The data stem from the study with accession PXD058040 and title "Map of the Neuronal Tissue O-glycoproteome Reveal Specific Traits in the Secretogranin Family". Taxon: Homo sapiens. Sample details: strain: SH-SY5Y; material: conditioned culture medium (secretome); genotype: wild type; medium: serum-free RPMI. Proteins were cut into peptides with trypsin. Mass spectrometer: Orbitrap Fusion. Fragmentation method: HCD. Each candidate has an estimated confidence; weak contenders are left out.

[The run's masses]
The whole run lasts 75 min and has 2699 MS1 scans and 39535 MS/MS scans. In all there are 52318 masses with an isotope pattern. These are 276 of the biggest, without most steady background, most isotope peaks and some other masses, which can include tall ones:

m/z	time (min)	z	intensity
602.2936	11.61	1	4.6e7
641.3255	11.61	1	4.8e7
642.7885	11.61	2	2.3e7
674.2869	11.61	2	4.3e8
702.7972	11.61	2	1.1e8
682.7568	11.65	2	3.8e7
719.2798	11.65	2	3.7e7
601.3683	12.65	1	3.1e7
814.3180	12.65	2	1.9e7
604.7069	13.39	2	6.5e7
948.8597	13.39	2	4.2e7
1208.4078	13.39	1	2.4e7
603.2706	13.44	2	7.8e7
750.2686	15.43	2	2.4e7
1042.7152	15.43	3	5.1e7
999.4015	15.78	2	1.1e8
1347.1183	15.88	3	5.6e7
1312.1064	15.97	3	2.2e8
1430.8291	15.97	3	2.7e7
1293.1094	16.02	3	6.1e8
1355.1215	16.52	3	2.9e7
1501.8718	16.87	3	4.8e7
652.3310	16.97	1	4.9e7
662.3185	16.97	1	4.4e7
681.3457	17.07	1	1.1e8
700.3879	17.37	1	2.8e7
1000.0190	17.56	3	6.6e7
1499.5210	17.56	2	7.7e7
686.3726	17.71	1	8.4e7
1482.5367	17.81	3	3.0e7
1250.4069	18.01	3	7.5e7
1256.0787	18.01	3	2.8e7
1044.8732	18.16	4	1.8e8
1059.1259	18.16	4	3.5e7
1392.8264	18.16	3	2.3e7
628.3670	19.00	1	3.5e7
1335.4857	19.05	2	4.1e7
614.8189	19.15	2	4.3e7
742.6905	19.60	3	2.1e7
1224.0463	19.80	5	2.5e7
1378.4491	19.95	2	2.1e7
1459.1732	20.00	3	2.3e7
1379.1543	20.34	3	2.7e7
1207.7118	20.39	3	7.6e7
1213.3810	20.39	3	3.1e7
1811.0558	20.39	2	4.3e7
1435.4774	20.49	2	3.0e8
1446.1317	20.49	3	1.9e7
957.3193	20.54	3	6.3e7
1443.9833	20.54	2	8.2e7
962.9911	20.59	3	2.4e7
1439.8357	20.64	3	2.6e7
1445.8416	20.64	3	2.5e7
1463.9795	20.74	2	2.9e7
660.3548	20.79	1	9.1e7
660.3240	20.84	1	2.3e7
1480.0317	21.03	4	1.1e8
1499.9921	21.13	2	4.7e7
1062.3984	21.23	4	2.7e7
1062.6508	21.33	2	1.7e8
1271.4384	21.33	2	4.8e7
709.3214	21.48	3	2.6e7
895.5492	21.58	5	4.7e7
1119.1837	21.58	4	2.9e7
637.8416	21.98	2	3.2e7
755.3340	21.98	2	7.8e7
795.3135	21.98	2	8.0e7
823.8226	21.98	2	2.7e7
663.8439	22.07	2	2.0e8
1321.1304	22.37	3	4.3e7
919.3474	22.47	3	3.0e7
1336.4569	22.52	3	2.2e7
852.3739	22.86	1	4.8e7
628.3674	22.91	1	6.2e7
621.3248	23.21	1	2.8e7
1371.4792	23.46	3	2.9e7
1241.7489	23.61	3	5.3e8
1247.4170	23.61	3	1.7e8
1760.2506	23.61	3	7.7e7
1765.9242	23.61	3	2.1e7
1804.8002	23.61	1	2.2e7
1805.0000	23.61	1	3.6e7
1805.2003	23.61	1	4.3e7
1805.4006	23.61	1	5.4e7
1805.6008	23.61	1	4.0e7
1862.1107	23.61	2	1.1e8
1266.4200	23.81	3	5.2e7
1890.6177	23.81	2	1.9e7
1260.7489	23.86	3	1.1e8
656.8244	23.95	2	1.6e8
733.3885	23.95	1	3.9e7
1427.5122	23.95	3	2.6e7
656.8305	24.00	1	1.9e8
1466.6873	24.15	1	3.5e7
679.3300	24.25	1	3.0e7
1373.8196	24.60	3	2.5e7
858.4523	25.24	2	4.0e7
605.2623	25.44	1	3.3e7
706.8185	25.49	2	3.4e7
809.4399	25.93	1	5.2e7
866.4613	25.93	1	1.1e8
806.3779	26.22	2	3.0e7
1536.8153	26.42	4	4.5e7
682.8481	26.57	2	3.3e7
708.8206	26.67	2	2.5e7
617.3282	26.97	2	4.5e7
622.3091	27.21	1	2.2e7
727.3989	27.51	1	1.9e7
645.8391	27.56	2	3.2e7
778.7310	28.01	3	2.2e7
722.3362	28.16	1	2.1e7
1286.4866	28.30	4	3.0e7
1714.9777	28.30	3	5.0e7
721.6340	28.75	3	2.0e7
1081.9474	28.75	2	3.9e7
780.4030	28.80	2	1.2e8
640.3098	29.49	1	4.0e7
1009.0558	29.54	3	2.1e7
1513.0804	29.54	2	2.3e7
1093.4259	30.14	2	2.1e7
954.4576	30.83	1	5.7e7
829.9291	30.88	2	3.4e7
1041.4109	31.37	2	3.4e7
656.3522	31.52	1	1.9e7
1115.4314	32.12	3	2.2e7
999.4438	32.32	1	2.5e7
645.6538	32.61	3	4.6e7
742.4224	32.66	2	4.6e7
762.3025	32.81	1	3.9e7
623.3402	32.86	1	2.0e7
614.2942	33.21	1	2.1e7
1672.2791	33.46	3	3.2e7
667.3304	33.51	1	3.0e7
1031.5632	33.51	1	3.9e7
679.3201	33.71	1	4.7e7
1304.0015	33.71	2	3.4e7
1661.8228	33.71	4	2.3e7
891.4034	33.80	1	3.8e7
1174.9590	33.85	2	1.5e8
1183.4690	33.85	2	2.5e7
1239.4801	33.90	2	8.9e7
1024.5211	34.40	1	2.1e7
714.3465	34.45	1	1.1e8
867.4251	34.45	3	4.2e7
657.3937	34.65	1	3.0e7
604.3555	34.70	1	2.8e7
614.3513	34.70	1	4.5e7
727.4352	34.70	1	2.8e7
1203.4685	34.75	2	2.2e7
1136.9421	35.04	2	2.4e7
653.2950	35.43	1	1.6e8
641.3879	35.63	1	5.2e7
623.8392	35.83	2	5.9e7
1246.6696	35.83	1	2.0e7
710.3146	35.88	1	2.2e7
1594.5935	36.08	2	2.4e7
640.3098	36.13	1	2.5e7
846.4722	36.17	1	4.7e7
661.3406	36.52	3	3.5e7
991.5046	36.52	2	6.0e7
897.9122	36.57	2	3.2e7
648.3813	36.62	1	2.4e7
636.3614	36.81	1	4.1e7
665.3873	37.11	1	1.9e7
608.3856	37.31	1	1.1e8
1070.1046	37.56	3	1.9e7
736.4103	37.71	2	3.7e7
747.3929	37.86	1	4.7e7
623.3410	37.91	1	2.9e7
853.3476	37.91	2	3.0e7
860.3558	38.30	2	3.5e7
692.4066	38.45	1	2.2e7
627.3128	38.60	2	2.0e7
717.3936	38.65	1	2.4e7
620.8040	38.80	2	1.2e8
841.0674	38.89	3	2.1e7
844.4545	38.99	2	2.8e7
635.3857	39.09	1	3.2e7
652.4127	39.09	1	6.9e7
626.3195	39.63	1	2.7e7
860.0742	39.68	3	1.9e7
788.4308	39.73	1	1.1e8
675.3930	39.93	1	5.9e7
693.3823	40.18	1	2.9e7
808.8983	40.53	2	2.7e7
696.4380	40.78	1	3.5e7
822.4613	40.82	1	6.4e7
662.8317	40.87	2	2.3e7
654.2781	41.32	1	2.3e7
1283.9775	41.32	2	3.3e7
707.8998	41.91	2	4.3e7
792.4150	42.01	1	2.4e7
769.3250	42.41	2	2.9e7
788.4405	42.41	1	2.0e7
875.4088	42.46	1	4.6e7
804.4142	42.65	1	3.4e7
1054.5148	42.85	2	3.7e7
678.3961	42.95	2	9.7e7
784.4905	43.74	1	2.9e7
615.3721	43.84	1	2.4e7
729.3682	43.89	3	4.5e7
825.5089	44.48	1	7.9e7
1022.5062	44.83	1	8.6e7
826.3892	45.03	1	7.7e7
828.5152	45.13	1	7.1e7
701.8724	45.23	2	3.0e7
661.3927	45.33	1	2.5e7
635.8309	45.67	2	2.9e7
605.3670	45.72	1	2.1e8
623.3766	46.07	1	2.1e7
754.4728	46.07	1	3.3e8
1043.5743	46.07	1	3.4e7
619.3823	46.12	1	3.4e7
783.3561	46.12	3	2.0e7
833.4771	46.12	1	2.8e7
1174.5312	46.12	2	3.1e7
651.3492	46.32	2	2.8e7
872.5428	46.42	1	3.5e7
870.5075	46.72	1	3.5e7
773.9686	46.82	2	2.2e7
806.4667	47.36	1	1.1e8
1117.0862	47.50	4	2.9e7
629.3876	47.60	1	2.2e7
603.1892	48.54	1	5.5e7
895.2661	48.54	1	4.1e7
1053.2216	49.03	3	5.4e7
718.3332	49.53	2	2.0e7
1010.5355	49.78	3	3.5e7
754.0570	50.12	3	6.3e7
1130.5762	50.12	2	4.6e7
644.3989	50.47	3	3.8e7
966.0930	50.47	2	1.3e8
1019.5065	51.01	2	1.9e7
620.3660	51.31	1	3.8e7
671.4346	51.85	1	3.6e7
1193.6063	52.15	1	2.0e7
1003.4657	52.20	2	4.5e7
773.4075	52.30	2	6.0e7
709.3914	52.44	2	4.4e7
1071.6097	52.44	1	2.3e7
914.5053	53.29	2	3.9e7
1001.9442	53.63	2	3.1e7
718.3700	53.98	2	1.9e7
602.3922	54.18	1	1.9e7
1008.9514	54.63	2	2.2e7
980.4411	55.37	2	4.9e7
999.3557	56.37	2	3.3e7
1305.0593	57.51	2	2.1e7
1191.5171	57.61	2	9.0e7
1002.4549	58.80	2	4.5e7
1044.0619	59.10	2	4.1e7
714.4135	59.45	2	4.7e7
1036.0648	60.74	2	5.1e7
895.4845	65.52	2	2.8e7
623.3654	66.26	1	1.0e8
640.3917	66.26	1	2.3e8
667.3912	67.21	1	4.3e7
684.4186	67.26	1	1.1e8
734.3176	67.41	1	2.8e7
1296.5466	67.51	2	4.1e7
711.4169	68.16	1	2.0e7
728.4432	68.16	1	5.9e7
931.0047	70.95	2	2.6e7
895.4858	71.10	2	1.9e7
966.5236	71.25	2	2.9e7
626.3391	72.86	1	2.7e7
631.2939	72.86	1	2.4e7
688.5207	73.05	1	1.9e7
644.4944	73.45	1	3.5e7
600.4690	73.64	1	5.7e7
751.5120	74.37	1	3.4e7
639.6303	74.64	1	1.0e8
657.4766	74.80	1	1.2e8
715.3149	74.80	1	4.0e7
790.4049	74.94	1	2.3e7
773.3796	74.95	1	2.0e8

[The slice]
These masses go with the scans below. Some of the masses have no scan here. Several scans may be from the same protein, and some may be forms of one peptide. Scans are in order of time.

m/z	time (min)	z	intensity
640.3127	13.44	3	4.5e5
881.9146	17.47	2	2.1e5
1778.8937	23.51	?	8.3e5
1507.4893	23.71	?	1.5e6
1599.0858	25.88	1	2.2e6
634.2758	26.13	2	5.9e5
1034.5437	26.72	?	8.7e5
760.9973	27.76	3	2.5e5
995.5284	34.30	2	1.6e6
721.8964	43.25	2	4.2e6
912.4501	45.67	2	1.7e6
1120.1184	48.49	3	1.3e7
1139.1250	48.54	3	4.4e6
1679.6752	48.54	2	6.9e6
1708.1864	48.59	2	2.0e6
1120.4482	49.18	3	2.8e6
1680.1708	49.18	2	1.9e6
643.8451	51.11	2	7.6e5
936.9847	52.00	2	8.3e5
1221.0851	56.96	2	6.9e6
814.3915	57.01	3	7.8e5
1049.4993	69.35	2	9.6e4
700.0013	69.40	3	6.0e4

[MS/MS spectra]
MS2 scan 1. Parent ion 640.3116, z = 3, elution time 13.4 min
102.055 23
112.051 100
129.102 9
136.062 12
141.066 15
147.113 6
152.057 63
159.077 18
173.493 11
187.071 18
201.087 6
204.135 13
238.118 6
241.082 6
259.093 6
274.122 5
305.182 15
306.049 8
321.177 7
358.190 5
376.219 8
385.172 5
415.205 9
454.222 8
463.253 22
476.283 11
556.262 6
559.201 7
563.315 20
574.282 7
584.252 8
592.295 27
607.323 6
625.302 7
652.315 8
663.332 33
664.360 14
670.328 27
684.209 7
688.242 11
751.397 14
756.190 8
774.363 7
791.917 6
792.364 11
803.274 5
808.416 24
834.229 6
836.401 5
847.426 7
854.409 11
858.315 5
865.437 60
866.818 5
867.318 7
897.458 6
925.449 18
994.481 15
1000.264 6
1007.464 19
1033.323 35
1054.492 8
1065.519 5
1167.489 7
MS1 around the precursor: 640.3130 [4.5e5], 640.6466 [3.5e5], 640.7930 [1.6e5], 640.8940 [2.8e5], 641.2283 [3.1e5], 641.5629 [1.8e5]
Likeliest peptide: GNSRPGTPSAEGGSTSSTLR (confidence 0.99)
Source protein: General transcription factor IIF subunit 1 (GTF2F1, P35269)
Fragment matches: y9 (865.437), b7 (670.328), y8 (808.416), imm(E) (102.055), y5 (563.315), b10 (925.449), y10 (994.481), y6 (664.360), y7 (751.397), y4 (476.283), b9 (854.409), b4 (415.205), b10-18^2+ (454.222), b7-18 (652.315), b11 (1054.492), y13^2+ (625.302), y9-18 (847.426), a10 (897.458), b12^2+ (556.262), PSAE internal (385.172), y11 (1065.519), b9-18 (836.401)

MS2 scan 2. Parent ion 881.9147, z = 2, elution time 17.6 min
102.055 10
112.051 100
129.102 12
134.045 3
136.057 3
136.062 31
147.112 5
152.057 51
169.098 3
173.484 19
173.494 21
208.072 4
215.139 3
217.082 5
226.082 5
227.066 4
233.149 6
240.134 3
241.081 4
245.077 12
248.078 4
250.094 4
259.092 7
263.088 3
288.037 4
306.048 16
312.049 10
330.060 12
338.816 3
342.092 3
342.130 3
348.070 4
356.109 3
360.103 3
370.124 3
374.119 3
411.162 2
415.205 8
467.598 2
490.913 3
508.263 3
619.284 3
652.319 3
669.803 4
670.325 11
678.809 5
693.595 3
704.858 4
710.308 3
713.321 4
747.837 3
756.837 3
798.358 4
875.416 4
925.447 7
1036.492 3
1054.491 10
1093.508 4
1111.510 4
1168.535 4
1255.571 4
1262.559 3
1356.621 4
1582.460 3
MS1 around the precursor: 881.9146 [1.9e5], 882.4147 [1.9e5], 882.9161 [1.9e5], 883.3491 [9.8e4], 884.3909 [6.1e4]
Compared with scan 1, the neutral mass is about 156.10 Da lighter. Recurring here: that scan's b4, b7, b10 and b11. Moved by the same mass: scan 1's y6 to 508.263 (y5 here), y8 to 652.319 (y7 here).
Likeliest peptide: GNSRPGTPSAEGGSTSSTL (confidence 0.99)
Source protein: General transcription factor IIF subunit 1 (GTF2F1, P35269)
Fragment matches: b7 (670.325), imm(E) (102.055), b11 (1054.491), b4 (415.205), b10 (925.447), y2 (233.149), b15^2+ (678.809), b14 (1255.571), b15 (1356.621), b16-18^2+ (713.321), b15-18^2+ (669.803), b13 (1168.535), y12 (1093.508), b12 (1111.510), b14-18^2+ (619.284), y7 (652.319), b17-18^2+ (756.837), b11-18 (1036.492), y5 (508.263), y2-18 (215.139)

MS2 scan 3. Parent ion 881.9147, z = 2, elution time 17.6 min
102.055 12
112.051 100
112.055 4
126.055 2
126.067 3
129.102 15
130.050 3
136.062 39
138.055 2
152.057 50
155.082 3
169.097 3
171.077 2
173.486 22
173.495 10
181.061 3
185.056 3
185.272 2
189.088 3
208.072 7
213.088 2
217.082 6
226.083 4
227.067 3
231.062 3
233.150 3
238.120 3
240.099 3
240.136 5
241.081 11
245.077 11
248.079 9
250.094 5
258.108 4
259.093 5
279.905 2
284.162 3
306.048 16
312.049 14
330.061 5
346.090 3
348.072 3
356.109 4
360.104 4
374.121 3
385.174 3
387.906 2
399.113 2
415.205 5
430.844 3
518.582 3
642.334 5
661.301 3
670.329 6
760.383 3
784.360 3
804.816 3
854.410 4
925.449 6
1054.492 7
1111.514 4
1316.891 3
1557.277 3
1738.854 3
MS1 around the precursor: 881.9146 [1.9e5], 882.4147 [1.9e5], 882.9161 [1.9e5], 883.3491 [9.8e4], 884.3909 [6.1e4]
The same precursor as scan 2 and at about the same time. The peaks in common include scan 2's b4, b7, b10, b11, b12 and y2.
Likeliest peptide: GNSRPGTPSAEGGSTSSTL (confidence 0.90)
Source protein: General transcription factor IIF subunit 1 (GTF2F1, P35269)
Fragment matches: imm(E) (102.055), b11 (1054.492), b10 (925.449), b7 (670.329), a7 (642.334), b4 (415.205), b12 (1111.514), b9 (854.410), y2 (233.150)

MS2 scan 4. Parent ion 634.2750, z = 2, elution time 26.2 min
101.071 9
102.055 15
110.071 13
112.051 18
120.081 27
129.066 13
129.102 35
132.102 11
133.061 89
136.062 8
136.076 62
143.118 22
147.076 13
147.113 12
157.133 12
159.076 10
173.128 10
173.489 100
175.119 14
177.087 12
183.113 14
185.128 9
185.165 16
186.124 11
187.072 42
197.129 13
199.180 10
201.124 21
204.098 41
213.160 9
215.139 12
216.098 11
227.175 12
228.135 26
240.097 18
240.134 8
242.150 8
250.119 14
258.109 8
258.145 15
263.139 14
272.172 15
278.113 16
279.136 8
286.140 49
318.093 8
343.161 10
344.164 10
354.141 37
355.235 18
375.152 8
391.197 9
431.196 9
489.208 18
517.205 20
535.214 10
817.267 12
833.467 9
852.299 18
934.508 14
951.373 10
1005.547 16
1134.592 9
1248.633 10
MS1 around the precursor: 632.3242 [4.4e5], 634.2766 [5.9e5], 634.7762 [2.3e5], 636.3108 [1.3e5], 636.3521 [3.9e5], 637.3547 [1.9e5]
Likeliest peptide: EQNYSDDVLAN (confidence 0.99)
Source protein: Amyloid-beta precursor protein (APP, P05067)
Fragment matches: y1 (133.061), imm(Y) (136.076), y2-17 (187.072), y2 (204.098), b3-18 (354.141), b4-18 (517.205), b7 (852.299), b2-18 (240.097), a1 (102.055), b4 (535.214), b8 (951.373), imm(Q) (101.071), SDD internal (318.093), b2 (258.109)

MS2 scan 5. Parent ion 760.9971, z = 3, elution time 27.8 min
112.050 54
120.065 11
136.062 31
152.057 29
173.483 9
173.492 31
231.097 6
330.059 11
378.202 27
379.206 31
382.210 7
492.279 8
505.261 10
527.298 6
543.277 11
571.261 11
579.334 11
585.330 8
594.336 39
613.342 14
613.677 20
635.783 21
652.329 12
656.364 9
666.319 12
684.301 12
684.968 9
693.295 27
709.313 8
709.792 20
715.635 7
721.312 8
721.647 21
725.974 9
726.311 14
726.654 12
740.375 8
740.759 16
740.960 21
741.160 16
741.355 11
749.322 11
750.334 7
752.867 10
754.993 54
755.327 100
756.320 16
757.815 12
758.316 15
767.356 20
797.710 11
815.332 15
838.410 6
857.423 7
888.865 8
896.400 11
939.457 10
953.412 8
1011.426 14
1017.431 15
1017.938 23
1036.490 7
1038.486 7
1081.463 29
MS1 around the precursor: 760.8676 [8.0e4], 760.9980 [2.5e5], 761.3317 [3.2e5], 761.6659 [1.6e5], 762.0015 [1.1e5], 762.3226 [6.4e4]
Likeliest peptide: IYHLPDAESDEDEDFKEQT (confidence 0.99)
Source protein: Septin-2 (SEPTIN2, Q15019)
Fragment matches: precursor-17^3+ (755.327), precursor-18^3+ (754.993), b18^2+ (1081.463), b12^2+ (693.295), b17^2+ iso1 (1017.938), b11^2+ (635.783), y6 (767.356), b17^2+ (1017.431), b14^2+ (815.332), b13^2+ iso1 (758.316), y8 (1011.426), y5 (652.329), b13^2+ (757.815), y1 (120.065), b10^2+ (571.261), y7 (896.400), y4 (505.261), b8 (939.457), b15^2+ (888.865), y6-17 (750.334), y2-17 (231.097), b4 (527.298)

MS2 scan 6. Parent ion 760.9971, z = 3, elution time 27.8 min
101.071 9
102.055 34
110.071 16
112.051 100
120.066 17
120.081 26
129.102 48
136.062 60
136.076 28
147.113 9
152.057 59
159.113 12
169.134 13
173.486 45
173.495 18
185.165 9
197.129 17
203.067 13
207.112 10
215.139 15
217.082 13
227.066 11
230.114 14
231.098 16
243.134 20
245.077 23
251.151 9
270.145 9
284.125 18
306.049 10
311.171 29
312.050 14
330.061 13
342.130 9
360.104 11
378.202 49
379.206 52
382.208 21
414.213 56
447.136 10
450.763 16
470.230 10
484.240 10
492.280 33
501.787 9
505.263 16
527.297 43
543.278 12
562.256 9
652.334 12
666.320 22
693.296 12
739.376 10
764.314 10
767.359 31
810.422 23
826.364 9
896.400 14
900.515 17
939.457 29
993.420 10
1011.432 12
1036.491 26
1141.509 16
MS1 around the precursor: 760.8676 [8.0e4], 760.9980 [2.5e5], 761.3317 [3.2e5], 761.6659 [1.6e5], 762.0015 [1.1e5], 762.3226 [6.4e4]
Same precursor as scan 5 and at about the same time. Shared peaks include that scan's b8, b12^2+, y1, y4, y5, y6, y7 and y8.
Likeliest peptide: IYHLPDAESDEDEDFKEQT (confidence 0.99)
Source protein: Septin-2 (SEPTIN2, Q15019)
Fragment matches: b3 (414.213), b4 (527.297), y1-18 (102.055), y6 (767.359), b8 (939.457), imm(Y) (136.076), imm(F) (120.081), b7 (810.422), PDA internal (284.125), y1 (120.066), imm(H) (110.071), y2-17 (231.098), b10 (1141.509), y4 (505.263), y2-18 (230.114), y7 (896.400), y5 (652.334), b12^2+ (693.296), y8 (1011.432), DED internal (360.104), y8-18 (993.420), SDED internal (447.136), b6 (739.376), b8^2+ (470.230), b10-18^2+ (562.256), imm(Q) (101.071)

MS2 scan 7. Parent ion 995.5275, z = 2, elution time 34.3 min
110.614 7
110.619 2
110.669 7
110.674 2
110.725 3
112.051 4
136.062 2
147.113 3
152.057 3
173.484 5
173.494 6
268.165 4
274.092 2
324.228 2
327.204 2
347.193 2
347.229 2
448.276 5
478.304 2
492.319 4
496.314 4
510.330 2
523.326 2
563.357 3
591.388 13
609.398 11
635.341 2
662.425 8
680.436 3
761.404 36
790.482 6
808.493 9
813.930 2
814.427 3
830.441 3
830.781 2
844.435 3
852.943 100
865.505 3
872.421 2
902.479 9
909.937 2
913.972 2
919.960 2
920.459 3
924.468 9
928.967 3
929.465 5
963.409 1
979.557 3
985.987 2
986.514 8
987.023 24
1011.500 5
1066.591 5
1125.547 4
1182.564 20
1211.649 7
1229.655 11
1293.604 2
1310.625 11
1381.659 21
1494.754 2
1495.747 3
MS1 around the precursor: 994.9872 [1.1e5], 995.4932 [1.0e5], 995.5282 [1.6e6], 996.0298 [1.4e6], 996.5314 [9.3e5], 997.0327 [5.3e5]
Likeliest peptide: VSVPLIAQGNSYPSETTVK (confidence 0.99)
Source protein: Laminin subunit gamma-1 (LAMC1, P11047)
Fragment matches: y16^2+ (852.943), y7 (761.404), precursor-17^2+ (987.023), y13 (1381.659), y11 (1182.564), b6-18 (591.388), b12 (1229.655), b6 (609.398), y12 (1310.625), b8 (808.493), y17^2+ (902.479), y8 (924.468), precursor-18^2+ (986.514), b7-18 (662.425), b12-18 (1211.649), b8-18 (790.482), b11 (1066.591), y9 (1011.500), y4 (448.276), b5 (496.314), y10 (1125.547), b3-18 (268.165), b7 (680.436), y1 (147.113), b10 (979.557), y16-17^2+ (844.435), y14 iso1 (1495.747), y14 (1494.754), y3 (347.229), b5-18 (478.304), PLIAQ internal (523.326), PLI internal (324.228), y12-17 (1293.604)

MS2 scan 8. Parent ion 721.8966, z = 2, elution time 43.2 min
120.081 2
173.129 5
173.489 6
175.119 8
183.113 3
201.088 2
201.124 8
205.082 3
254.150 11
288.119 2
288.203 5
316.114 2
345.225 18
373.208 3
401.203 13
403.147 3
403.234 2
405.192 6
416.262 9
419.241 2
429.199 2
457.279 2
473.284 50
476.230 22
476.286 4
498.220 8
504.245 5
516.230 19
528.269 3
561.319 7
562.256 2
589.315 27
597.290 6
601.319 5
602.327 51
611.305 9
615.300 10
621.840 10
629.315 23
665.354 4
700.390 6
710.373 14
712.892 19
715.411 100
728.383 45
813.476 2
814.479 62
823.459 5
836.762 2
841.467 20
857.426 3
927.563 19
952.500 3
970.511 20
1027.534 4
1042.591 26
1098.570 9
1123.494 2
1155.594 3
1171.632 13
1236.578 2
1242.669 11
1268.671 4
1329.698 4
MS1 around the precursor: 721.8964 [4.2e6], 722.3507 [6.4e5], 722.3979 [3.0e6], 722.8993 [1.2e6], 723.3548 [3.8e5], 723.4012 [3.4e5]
Likeliest peptide: LSAEDLVLEGAGLR (confidence 0.99)
Source protein: Laminin subunit gamma-1 (LAMC1, P11047)
Fragment matches: y7 (715.411), y8 (814.479), y6 (602.327), y5 (473.284), b7 (728.383), y10 (1042.591), b6 (629.315), b8 (841.467), b9 (970.511), y9 (927.563), precursor-18^2+ (712.892), b5 (516.230), y3 (345.225), b7-18 (710.373), y11 (1171.632), b4 (401.203), b3-18 (254.150), y12 (1242.669), y12^2+ (621.840), b6-18 (611.305), y4 (416.262), b11 (1098.570), y1 (175.119), b5-18 (498.220), b2 (201.124), a7 (700.390), b8-18 (823.459), y2 (288.203), a2 (173.129), a6 (601.319), y13^2+ (665.354), b10 (1027.534), y13 (1329.698), b13 (1268.671), a4 (373.208), b9-18 (952.500), b12 (1155.594), b2-18 (183.113), SAED internal (403.147), AED internal (316.114), AE internal (201.088), AEDL internal (429.199), SAE internal (288.119), a8 (813.476)

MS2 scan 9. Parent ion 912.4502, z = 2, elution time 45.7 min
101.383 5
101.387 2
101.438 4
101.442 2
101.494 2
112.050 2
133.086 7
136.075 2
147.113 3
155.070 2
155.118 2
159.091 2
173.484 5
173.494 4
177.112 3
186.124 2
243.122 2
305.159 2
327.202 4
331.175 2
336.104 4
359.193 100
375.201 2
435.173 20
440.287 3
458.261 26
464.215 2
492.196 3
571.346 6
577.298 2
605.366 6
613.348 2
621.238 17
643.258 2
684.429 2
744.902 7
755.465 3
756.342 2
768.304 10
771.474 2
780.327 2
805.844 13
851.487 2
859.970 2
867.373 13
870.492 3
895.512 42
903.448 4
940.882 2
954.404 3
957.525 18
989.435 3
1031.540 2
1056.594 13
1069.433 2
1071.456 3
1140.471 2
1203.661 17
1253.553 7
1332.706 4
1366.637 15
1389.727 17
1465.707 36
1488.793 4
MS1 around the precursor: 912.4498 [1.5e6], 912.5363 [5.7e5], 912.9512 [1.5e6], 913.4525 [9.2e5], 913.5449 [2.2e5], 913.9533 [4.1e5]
Likeliest peptide: C(+119.00)LVGEFVSDALLVPDK (confidence 0.85)
Source protein: Amyloid-beta precursor protein (APP, P05067)
Fragment matches: y3 (359.193), b13 (1465.707), y4 (458.261), b3 (435.173), y9 (957.525), b5 (621.238), y13 (1389.727), y11 (1203.661), b12 (1366.637), b7 (867.373), y10 (1056.594), b6 (768.304), y14^2+ (744.902), b11 (1253.553), y5 (571.346), precursor-18^2+ (903.448), b2 (336.104), y14 (1488.793), y12 (1332.706), y8 (870.492), y1 (147.113), y7 (755.465), b4 (492.196), b8 (954.404), b10 (1140.471), y6 (684.429), b9 (1069.433)

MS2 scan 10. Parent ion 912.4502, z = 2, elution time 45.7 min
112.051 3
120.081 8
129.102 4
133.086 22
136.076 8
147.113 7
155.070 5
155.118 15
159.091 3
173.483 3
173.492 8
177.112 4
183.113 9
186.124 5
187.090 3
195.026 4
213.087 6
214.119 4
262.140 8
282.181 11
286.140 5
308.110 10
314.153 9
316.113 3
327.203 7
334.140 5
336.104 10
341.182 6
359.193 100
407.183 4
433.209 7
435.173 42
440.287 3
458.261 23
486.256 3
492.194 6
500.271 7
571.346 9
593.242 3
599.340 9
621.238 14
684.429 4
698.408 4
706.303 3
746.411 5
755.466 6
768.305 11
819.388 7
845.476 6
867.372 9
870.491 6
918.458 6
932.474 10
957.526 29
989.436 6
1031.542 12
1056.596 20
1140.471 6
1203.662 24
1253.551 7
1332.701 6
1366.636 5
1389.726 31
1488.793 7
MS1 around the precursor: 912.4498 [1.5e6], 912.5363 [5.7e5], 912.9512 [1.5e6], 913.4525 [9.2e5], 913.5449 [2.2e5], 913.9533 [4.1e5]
The same precursor as scan 9 and at about the same time. Recurring here: scan 9's y7, y8, y9, y10, y11, y12, y13 and y14.
Likeliest peptide: C(+119.00)LVGEFVSDALLVPDK (confidence 0.85)
Source protein: Amyloid-beta precursor protein (APP, P05067)
Fragment matches: y3 (359.193), b3 (435.173), y13 (1389.726), y9 (957.526), y11 (1203.662), y4 (458.261), y10 (1056.596), b5 (621.238), b6 (768.305), a2 (308.110), b2 (336.104), y5 (571.346), b7 (867.372), y2 (262.140), imm(F) (120.081), y1 (147.113), b11 (1253.551), y14 (1488.793), VGEF internal (433.209), y7 (755.466), y8 (870.491), y12 (1332.701), b4 (492.194), PD internal (213.087), y3-18 (341.182), b10 (1140.471), b12 (1366.636), GEF internal (334.140), VGE internal (286.140), a1 (195.026), y6 (684.429), y1-18 (129.102), a3 (407.183), a5 (593.242)

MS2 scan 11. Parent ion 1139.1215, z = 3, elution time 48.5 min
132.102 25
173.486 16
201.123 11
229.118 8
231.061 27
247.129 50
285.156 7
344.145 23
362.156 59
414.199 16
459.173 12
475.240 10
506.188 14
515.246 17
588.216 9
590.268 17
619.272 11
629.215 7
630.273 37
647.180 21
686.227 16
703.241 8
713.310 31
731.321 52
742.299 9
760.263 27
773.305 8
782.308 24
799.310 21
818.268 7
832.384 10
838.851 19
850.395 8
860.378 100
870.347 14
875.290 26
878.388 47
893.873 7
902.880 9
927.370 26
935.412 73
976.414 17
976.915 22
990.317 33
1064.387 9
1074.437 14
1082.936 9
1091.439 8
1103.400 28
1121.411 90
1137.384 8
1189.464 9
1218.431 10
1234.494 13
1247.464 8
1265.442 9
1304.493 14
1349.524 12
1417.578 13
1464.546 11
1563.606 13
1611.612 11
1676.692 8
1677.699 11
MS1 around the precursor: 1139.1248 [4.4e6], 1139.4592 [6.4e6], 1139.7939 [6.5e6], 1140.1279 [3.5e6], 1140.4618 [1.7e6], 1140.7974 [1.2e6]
Likeliest peptide: (+57.02)-INETDTFGPGDDDEIQFDDIGDDDEDIDDI (confidence 0.70)
Source protein: Eukaryotic translation initiation factor 1A, Y-chromosomal (EIF1AY, O14602) (or a close relative), if the peptide is right
Fragment matches: b7-18 (860.378), y10 (1121.411), b8 (935.412), y3 (362.156), b6 (731.321), y2 (247.129), b7 (878.388), b5 (630.273), b6-18 (713.310), y10-18 (1103.400), DD internal (231.061), y1 (132.102), y3-18 (344.145), y5 (590.268), b4 (515.246), b3 (414.199), QFDD internal (506.188), y11 (1234.494), b14 (1563.606), DIDD internal (459.173), y12 (1349.524), y14 (1611.612), b15 iso1 (1677.699), y13 (1464.546), y4 (475.240), y9 (1064.387), b15 (1676.692), a7 (850.395), y2-18 (229.118), b2 (285.156)

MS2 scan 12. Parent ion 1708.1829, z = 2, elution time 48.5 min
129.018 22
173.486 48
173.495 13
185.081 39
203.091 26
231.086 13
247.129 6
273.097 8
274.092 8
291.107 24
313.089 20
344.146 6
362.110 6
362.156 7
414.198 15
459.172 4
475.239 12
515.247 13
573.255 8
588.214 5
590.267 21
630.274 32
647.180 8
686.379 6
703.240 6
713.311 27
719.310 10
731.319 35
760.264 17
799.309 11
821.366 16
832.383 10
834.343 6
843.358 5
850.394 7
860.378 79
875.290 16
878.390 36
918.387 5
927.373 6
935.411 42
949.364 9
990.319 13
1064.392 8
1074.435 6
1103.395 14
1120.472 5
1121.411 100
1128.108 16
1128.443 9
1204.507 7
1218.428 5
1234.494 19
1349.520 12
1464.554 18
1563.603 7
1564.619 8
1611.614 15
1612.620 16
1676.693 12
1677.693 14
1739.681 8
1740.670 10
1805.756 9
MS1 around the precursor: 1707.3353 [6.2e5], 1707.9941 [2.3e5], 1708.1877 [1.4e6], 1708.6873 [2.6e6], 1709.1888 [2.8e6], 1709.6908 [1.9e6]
Likeliest peptide: (+57.02)-INETDTFGPGDDDEIQFDDIGDDDEDIDDI (confidence 0.75)
Source protein: Eukaryotic translation initiation factor 1A, Y-chromosomal (EIF1AY, O14602) (or a close relative), if the peptide is right
Fragment matches: y10 (1121.411), b7-18 (860.378), b8 (935.411), b7 (878.390), b6 (731.319), b5 (630.274), b6-18 (713.311), y5 (590.267), y11 (1234.494), y13 (1464.554), y14 iso1 (1612.620), b3 (414.198), y14 (1611.614), b15 iso1 (1677.693), y10-18 (1103.395), b4 (515.247), y12 (1349.520), y4 (475.239), b15 (1676.693), y6 (719.310), y15 iso1 (1740.670), y8 (949.364), b14 iso1 (1564.619), y9 (1064.392), y15 (1739.681), y3 (362.156), b14 (1563.603), a7 (850.394), b11 (1204.507), y2 (247.129), y7 (834.343), y3-18 (344.146), b8-17 (918.387), DIDD internal (459.172)

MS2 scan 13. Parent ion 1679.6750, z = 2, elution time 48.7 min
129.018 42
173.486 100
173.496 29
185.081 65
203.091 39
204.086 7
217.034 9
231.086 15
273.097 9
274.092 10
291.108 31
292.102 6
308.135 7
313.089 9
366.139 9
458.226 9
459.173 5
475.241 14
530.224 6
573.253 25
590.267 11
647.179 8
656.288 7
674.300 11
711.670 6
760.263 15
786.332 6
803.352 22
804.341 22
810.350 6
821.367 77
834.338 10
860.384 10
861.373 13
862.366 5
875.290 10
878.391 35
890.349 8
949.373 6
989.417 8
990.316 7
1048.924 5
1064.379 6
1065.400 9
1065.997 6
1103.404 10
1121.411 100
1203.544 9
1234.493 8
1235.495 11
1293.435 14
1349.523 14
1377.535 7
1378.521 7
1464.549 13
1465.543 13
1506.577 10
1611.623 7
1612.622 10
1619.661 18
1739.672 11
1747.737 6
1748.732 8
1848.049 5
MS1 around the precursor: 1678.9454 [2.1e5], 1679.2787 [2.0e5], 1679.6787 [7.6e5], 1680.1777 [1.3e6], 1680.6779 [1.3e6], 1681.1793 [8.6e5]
Likeliest peptide: INETDTFGPGDDDEIQFDDIGDDDEDIDDI (confidence 0.99)
Source protein: Eukaryotic translation initiation factor 1A, Y-chromosomal (EIF1AY, O14602) (or a close relative)
Fragment matches: y10 (1121.411), b7 (821.367), b8 (878.391), b5 (573.253), b7-18 (803.352), b7-17 (804.341), b15 (1619.661), y4 (475.241), y12 (1349.523), b8-17 (861.373), y13 iso1 (1465.543), y13 (1464.549), y11 iso1 (1235.495), y5 (590.267), b6 (674.300), y15 (1739.672), y14 iso1 (1612.622), y7 (834.338), y10-18 (1103.404), b8-18 (860.384), b14 (1506.577), b4 (458.226), y11 (1234.493), b16 iso1 (1748.732), y14 (1611.623), b6-18 (656.288), b13 (1377.535), y9 (1064.379), b16 (1747.737), y8 (949.373), DIDD internal (459.173)

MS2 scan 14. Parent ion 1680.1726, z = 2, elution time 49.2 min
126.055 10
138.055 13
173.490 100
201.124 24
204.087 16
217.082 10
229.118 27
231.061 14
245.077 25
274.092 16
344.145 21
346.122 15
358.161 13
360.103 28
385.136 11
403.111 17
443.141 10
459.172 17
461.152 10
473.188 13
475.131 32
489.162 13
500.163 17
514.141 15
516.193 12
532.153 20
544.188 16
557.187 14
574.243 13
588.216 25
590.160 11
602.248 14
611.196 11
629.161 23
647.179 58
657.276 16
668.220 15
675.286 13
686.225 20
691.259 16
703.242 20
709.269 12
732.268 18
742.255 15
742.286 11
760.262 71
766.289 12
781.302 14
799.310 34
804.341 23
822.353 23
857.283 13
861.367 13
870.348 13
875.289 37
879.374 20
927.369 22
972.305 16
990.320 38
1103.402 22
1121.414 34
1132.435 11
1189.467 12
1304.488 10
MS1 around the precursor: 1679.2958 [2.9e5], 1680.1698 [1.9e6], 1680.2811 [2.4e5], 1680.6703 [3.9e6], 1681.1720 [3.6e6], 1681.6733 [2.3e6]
Compared with scan 13, the neutral mass is about 1.00 Da heavier. Shared peaks include that scan's y10. Moved by the same mass: that scan's b6 to 675.286, b7 to 822.353, b8 to 879.374.
Likeliest peptide: IN(+0.98)ETDTFGPGDDDEIQFDDIGDDDEDIDDI (confidence 0.55)
Source protein: Eukaryotic translation initiation factor 1A, Y-chromosomal (EIF1AY, O14602) (or a close relative), if the peptide is right
Fragment matches: y10 (1121.414), DDDE internal (475.131), DDE internal (360.103), b2 (229.118), a2 (201.124), b7-18 (804.341), b7 (822.353), y10-18 (1103.402), y3-18 (344.145), b8 (879.374), PGDDD internal (500.163), DIDD internal (459.172), GDDD internal (403.111), b6-18 (657.276), b8-18 (861.367), b6 (675.286), b3 (358.161), DDEI internal (473.188), PGDD internal (385.136), N(+0.98)ETD internal (461.152)

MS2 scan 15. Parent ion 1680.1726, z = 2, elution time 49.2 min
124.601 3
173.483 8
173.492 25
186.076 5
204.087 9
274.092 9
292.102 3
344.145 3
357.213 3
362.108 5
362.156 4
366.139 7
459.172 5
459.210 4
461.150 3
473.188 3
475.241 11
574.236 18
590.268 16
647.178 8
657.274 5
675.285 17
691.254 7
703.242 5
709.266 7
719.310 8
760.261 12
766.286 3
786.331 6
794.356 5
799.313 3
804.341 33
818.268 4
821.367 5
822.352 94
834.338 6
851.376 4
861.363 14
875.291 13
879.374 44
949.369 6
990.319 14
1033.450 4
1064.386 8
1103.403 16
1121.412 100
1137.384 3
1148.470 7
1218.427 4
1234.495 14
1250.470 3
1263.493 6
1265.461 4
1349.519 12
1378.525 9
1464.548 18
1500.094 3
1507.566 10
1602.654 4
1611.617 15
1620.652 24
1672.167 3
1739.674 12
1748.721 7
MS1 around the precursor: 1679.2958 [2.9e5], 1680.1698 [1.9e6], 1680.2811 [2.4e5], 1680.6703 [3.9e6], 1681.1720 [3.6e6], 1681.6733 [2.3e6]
Compared with scan 13, this peptide measures about 1.00 Da heavier. The peaks in common include that scan's y8, y9, y10, y11, y12, y13, y14 and y15. Shifted by that mass: that scan's b4 to 459.210, b5 to 574.236, b6 to 675.285, b7 to 822.352, b8 to 879.374.
Likeliest peptide: IN(+0.98)ETDTFGPGDDDEIQFDDIGDDDEDIDDI (confidence 0.95)
Source protein: Eukaryotic translation initiation factor 1A, Y-chromosomal (EIF1AY, O14602) (or a close relative)
Fragment matches: y10 (1121.412), b7 (822.352), b8 (879.374), b7-18 (804.341), b15 (1620.652), y13 (1464.548), b5 (574.236), b6 (675.285), y5 (590.268), y10-18 (1103.403), y14 (1611.617), b8-18 (861.363), y11 (1234.495), y12 (1349.519), y15 (1739.674), y4 (475.241), b14 (1507.566), b13 (1378.525), y9 (1064.386), y6 (719.310), b16 (1748.721), b11 (1148.470), y8 (949.369), b12 (1263.493), y7 (834.338), a7 (794.356), b6-18 (657.274), DIDD internal (459.172), b10 (1033.450), b4 (459.210), b15-18 (1602.654), y3 (362.156), a8 (851.376), N(+0.98)ETD internal (461.150), y3-18 (344.145), DDEI internal (473.188)

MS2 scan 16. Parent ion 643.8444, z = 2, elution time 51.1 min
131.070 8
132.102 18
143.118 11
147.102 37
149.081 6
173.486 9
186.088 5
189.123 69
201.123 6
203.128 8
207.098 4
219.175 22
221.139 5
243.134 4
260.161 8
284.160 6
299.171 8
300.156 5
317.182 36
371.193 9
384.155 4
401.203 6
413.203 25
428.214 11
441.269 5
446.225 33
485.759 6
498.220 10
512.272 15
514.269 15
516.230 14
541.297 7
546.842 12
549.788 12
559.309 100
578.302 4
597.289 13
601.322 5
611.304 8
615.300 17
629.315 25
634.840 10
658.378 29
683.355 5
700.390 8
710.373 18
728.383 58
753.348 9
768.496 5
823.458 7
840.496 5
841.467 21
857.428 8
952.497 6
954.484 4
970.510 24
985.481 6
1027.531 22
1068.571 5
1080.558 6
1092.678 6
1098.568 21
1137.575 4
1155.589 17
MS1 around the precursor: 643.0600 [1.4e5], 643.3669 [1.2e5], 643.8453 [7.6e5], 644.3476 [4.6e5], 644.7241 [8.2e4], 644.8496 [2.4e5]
Compared with scan 8, this peptide measures about 156.10 Da lighter. The peaks in common include scan 8's b5, b6, b7, b8, b9, b10, b11 and b12. Shifted by that mass: scan 8's y2 to 132.102 (y1 here), y3 to 189.123 (y2 here), y4 to 260.161 (y3 here), y5 to 317.182 (y4 here), y6 to 446.225 (y5 here).
Likeliest peptide: LSAEDLVLEGAGL (confidence 0.99)
Source protein: Laminin subunit gamma-1 (LAMC1, P11047)
Fragment matches: y6 (559.309), y2 (189.123), b7 (728.383), y4 (317.182), y5 (446.225), y7 (658.378), b6 (629.315), b9 (970.510), b10 (1027.531), b11 (1098.568), b8 (841.467), b7-18 (710.373), y1 (132.102), b12 (1155.589), b5 (516.230), y5-18 (428.214), b5-18 (498.220), precursor-18^2+ (634.840), LEGA internal (371.193), b6-18 (611.304), y3 (260.161), y4-18 (299.171), a7 (700.390), y6-18 (541.297), b8-18 (823.458), b9-18 (952.497), b11-18 (1080.558), b2 (201.123), b4 (401.203), LEG internal (300.156), GAG internal (186.088), DLVL internal (441.269), a6 (601.322), LE internal (243.134), b12-18 (1137.575)

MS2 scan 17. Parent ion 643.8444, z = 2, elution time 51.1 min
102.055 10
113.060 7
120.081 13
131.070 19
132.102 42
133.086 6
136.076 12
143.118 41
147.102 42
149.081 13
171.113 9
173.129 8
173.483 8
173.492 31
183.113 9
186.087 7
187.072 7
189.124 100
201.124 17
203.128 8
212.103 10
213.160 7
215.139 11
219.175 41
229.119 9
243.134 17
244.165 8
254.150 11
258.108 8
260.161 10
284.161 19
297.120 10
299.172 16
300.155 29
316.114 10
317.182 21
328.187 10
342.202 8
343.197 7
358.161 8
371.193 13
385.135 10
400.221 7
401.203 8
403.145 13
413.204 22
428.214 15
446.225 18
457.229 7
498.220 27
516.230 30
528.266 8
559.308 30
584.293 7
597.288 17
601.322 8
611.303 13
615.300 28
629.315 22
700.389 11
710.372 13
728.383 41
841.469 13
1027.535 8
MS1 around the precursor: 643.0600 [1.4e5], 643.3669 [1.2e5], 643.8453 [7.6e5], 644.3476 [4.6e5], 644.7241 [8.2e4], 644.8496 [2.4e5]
The same precursor as scan 16 and at about the same time. Shared peaks include scan 16's b8, b10, y1, y2, y3, y4, y5 and y6.
Likeliest peptide: LSAEDLVLEGAGL (confidence 0.99)
Source protein: Laminin subunit gamma-1 (LAMC1, P11047)
Fragment matches: y2 (189.124), y1 (132.102), b7 (728.383), y6 (559.308), b5 (516.230), LEG internal (300.155), b5-18 (498.220), b6 (629.315), y4 (317.182), y5 (446.225), LE internal (243.134), b2 (201.124), y4-18 (299.172), y5-18 (428.214), LEGA internal (371.193), SAED internal (403.145), b6-18 (611.303), b7-18 (710.372), b8 (841.469), LE-28 internal (215.139), a7 (700.389), b3-18 (254.150), DLV internal (328.187), imm(E) (102.055), AED internal (316.114), y3 (260.161), b2-18 (183.113), DL internal (229.119), y2-18 (171.113), a3 (244.165), EGA internal (258.108), b10 (1027.535), VLE internal (342.202), EDL internal (358.161), b4 (401.203), a2 (173.129), a6 (601.322), GAG internal (186.087), LV internal (213.160), EG internal (187.072), EDLV internal (457.229)

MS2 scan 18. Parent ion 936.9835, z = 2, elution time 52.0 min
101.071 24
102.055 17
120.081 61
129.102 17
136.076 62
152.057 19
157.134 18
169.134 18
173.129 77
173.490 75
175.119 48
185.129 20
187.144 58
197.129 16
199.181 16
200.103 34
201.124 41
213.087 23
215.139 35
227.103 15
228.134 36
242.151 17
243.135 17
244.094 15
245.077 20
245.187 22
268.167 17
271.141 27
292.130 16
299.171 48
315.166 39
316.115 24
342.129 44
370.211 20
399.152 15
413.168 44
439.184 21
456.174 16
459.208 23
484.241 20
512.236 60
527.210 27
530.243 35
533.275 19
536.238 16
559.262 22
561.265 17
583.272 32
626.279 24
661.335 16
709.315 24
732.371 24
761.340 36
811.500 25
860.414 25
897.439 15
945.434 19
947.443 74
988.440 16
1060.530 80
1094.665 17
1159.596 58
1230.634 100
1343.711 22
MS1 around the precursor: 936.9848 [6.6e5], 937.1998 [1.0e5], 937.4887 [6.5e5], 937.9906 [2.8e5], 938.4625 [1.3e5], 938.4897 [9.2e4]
Likeliest peptide: TIEDAIAVLSVAEEAADR (confidence 0.99)
Source protein: Coiled-coil domain-containing protein 124 (CCDC124, Q96CT7)
Fragment matches: y12 (1230.634), y10 (1060.530), y9 (947.443), b5-18 (512.236), y11 (1159.596), a2 (187.144), y1 (175.119), y7 (761.340), b5 (530.243), b2 (215.139), y8 (860.414), EDA internal (316.115), b4 (459.208), y13 (1343.711), imm(E) (102.055), y5 (561.265), b2-18 (197.129)

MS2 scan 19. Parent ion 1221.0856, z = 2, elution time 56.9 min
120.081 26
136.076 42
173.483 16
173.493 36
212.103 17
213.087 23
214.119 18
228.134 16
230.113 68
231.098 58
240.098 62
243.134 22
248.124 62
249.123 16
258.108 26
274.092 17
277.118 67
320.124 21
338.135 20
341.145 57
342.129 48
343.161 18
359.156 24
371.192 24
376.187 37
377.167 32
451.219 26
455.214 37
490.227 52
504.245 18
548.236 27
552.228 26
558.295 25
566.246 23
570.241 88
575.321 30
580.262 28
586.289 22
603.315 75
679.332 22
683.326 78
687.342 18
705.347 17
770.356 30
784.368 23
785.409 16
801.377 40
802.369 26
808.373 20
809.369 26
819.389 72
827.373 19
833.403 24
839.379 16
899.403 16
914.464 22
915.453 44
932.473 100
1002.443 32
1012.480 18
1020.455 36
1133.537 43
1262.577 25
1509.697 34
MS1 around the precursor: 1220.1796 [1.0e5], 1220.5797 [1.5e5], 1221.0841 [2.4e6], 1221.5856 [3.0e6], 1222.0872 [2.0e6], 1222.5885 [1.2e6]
Likeliest peptide: FEVNISELPDEIDISSYIEQT (confidence 0.90)
Source protein: Spliceosome RNA helicase DDX39B (DDX39B, Q13838)
Fragment matches: b8 (932.473), PDEID internal (570.241), PDEIDI internal (683.326), b5 (603.315), b7 (819.389), y2-18 (230.113), b2 (277.118), EQ-18 internal (240.098), y2 (248.124), y2-17 (231.098), b4 (490.227), PDE internal (342.129), b8-17 (915.453), imm(Y) (136.076), b7-18 (801.377), ELPD internal (455.214), b3 (376.187), y13 (1509.697), y3 (377.167), a5 (575.321), imm(F) (120.081), ISSY internal (451.219), y7-18 (809.369), EQ internal (258.108), b7-17 (802.369), IEQ internal (371.192), y3-18 (359.156), PD internal (213.087), EL internal (243.134), b8-18 (914.464), b5-17 (586.289), SSY-18 internal (320.124), SSY internal (338.135), y7 (827.373), VN internal (214.119), EVN internal (343.161), NI internal (228.134), a2 (249.123)

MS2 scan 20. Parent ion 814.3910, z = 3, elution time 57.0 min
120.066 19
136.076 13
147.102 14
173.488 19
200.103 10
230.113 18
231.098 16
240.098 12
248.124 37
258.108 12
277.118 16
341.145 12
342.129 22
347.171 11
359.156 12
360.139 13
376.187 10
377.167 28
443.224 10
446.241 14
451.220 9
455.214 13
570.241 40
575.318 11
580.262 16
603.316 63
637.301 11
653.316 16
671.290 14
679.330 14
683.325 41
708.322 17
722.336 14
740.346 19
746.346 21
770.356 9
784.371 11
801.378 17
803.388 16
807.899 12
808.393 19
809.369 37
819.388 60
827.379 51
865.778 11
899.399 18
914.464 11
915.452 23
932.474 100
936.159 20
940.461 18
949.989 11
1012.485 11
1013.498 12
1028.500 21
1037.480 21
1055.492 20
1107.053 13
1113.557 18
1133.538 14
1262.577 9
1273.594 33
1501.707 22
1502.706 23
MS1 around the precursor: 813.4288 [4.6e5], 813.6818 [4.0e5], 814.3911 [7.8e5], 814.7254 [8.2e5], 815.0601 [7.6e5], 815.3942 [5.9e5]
Same neutral mass as scan 19, in a different charge state and at about the same time. Shared peaks include that scan's b2, b3, b5, b7, b8, y2, y3 and y7.
Likeliest peptide: FEVNISELPDEIDISSYIEQT (confidence 0.99)
Source protein: Spliceosome RNA helicase DDX39B (DDX39B, Q13838)
Fragment matches: b8 (932.474), b5 (603.316), b7 (819.388), y7 (827.379), PDEIDI internal (683.325), PDEID internal (570.241), y2 (248.124), y7-18 (809.369), b11 (1273.594), y3 (377.167), b13 iso1 (1502.706), b8-17 (915.452), b13 (1501.707), PDE internal (342.129), y9-18 (1037.480), y9 (1055.492), y1 (120.066), y6 (740.346), precursor-18^3+ (808.393), y8 (940.461), y2-18 (230.113), b7-18 (801.378), y5 (653.316), b2 (277.118), y2-17 (231.098), y6-18 (722.336), ELPD internal (455.214), imm(Y) (136.076), y3-17 (360.139), EQ-18 internal (240.098), EQ internal (258.108), y3-18 (359.156), a5 (575.318), b8-18 (914.464), b3 (376.187), ISSY internal (451.220)

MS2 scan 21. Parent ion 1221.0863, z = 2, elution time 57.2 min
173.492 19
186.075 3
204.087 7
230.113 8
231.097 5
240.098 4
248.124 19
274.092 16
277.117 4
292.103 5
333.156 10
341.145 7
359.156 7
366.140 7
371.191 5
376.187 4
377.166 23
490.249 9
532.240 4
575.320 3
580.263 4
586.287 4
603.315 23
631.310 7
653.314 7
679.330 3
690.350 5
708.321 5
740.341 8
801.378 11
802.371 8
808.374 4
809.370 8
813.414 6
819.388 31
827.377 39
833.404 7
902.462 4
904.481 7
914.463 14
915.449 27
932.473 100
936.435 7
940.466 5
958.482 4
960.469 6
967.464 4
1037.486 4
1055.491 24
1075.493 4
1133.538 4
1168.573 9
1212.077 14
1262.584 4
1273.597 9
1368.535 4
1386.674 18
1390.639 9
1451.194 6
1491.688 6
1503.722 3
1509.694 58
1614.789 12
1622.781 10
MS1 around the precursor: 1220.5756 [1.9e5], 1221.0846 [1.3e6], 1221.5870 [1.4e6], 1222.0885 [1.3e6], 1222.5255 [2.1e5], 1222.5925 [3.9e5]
Same precursor as scan 19 and at about the same time. The peaks in common include that scan's b3, b5, b7, b8, y2, y3, y7 and y13.
Likeliest peptide: FEVNISELPDEIDISSYIEQT (confidence 0.99)
Source protein: Spliceosome RNA helicase DDX39B (DDX39B, Q13838)
Fragment matches: b8 (932.473), y13 (1509.694), y7 (827.377), b7 (819.388), b8-17 (915.449), y9 (1055.491), y3 (377.166), b5 (603.315), y2 (248.124), b12 (1386.674), precursor-18^2+ (1212.077), b8-18 (914.463), b14 (1614.789), b7-18 (801.378), y14 (1622.781), y10 (1168.573), y4 (490.249), b11 (1273.597), y2-18 (230.113), y6 (740.341), y7-18 (809.370), y3-18 (359.156), a8 (904.481), y5 (653.314), y13-18 (1491.688), b6 (690.350), y8 (940.466), IEQ internal (371.191), y2-17 (231.097), b3 (376.187), y9-18 (1037.486), b2 (277.117), b5-17 (586.287), a5 (575.320)

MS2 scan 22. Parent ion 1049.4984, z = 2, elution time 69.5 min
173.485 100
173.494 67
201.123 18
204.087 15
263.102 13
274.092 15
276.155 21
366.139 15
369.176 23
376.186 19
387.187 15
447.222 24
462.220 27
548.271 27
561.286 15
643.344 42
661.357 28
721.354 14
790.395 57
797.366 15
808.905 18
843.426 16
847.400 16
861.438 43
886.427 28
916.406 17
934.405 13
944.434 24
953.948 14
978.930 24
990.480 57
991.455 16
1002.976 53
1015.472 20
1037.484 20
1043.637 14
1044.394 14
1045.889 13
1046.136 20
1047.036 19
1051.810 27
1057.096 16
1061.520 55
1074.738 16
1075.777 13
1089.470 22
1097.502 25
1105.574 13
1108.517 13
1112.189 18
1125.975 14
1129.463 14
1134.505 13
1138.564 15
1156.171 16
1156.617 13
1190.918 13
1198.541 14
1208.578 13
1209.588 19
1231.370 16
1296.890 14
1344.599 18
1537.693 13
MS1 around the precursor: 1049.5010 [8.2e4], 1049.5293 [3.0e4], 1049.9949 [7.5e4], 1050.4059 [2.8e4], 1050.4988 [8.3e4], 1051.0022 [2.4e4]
Likeliest peptide: DFIATLEAEAFDDVVGETVG (confidence 0.99)
Source protein: Microtubule-associated protein 4 (MAP4, P27816)
Fragment matches: b7 (790.395), b9 (990.480), b10 (1061.520), b8 (861.438), b6-18 (643.344), b6 (661.357), y5 (462.220), b5 (548.271), b4 (447.222), y3 (276.155), y10 (1037.484), b3 (376.186), b11 iso1 (1209.588), b8-18 (843.426), y4-18 (387.187), y6 (561.286), b11 (1208.578), b2 (263.102), y11 (1108.517), b14 (1537.693)

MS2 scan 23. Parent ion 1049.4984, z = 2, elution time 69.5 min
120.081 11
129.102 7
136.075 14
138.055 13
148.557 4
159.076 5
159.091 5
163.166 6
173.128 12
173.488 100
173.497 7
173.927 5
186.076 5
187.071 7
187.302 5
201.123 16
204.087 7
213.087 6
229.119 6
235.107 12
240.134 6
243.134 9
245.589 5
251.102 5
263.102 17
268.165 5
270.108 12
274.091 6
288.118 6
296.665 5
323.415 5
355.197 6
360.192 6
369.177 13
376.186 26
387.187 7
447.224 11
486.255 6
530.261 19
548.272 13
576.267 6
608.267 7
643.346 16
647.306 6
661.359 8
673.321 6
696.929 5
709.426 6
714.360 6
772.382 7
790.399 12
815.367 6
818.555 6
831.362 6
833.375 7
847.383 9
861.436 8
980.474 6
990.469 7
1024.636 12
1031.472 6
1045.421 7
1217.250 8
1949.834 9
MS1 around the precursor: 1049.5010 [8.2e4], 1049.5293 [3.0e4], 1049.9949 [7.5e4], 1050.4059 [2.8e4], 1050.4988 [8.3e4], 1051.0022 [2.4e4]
Same precursor as scan 22 and at about the same time. Shared peaks include that scan's b2, b3, b4, b5, b6, b7 and b8.
Likeliest peptide: DFIATLEAEAFDDVVGETVG (confidence 0.90)
Source protein: Microtubule-associated protein 4 (MAP4, P27816)
Fragment matches: b3 (376.186), b5-18 (530.261), b2 (263.102), b6-18 (643.346), b5 (548.272), a2 (235.107), GET-18 internal (270.108), b7 (790.399), b4 (447.224), imm(F) (120.081), b6 (661.359), b8 (861.436), b7-18 (772.382), y4-18 (387.187), GET internal (288.118)

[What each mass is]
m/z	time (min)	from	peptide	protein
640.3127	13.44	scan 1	GNSRPGTPSAEGGSTSSTLR	GTF2F1
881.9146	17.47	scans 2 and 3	GNSRPGTPSAEGGSTSSTL	GTF2F1
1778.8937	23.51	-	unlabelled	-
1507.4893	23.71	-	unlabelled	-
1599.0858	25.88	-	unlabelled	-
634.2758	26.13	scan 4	EQNYSDDVLAN	APP
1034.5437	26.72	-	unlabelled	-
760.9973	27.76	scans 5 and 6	IYHLPDAESDEDEDFKEQT	SEPTIN2
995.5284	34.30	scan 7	VSVPLIAQGNSYPSETTVK	LAMC1
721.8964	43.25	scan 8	LSAEDLVLEGAGLR	LAMC1
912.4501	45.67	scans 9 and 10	C(+119.00)LVGEFVSDALLVPDK	APP
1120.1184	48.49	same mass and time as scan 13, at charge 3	INETDTFGPGDDDEIQFDDIGDDDEDIDDI	EIF1AY (or a close relative)
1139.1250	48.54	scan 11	(+57.02)-INETDTFGPGDDDEIQFDDIGDDDEDIDDI (uncertain)	EIF1AY (or a close relative), if the peptide is right
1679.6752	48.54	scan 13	INETDTFGPGDDDEIQFDDIGDDDEDIDDI	EIF1AY (or a close relative)
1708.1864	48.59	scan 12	(+57.02)-INETDTFGPGDDDEIQFDDIGDDDEDIDDI (uncertain)	EIF1AY (or a close relative), if the peptide is right
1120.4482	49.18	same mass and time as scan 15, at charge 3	IN(+0.98)ETDTFGPGDDDEIQFDDIGDDDEDIDDI	EIF1AY (or a close relative)
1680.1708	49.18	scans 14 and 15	IN(+0.98)ETDTFGPGDDDEIQFDDIGDDDEDIDDI	EIF1AY (or a close relative)
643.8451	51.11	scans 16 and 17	LSAEDLVLEGAGL	LAMC1
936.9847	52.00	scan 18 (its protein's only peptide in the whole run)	TIEDAIAVLSVAEEAADR	CCDC124 (rests on one peptide)
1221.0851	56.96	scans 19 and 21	FEVNISELPDEIDISSYIEQT	DDX39B
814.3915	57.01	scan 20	FEVNISELPDEIDISSYIEQT	DDX39B
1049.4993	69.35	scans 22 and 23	DFIATLEAEAFDDVVGETVG	MAP4
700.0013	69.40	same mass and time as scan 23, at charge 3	DFIATLEAEAFDDVVGETVG	MAP4

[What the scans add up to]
- Scans 1, 2 and 3: 2 peptides of General transcription factor IIF subunit 1 (GTF2F1, P35269). These scans cover residues 383-402 of its 517 residues.
- Scans 4, 9 and 10: 2 peptides of Amyloid-beta precursor protein (APP, P05067). These scans cover residues 117-132 and 569-579 of its 770 residues.
- Scans 7, 8, 16 and 17: 3 peptides of Laminin subunit gamma-1 (LAMC1, P11047). These scans cover residues 590-622 of its 1609 residues.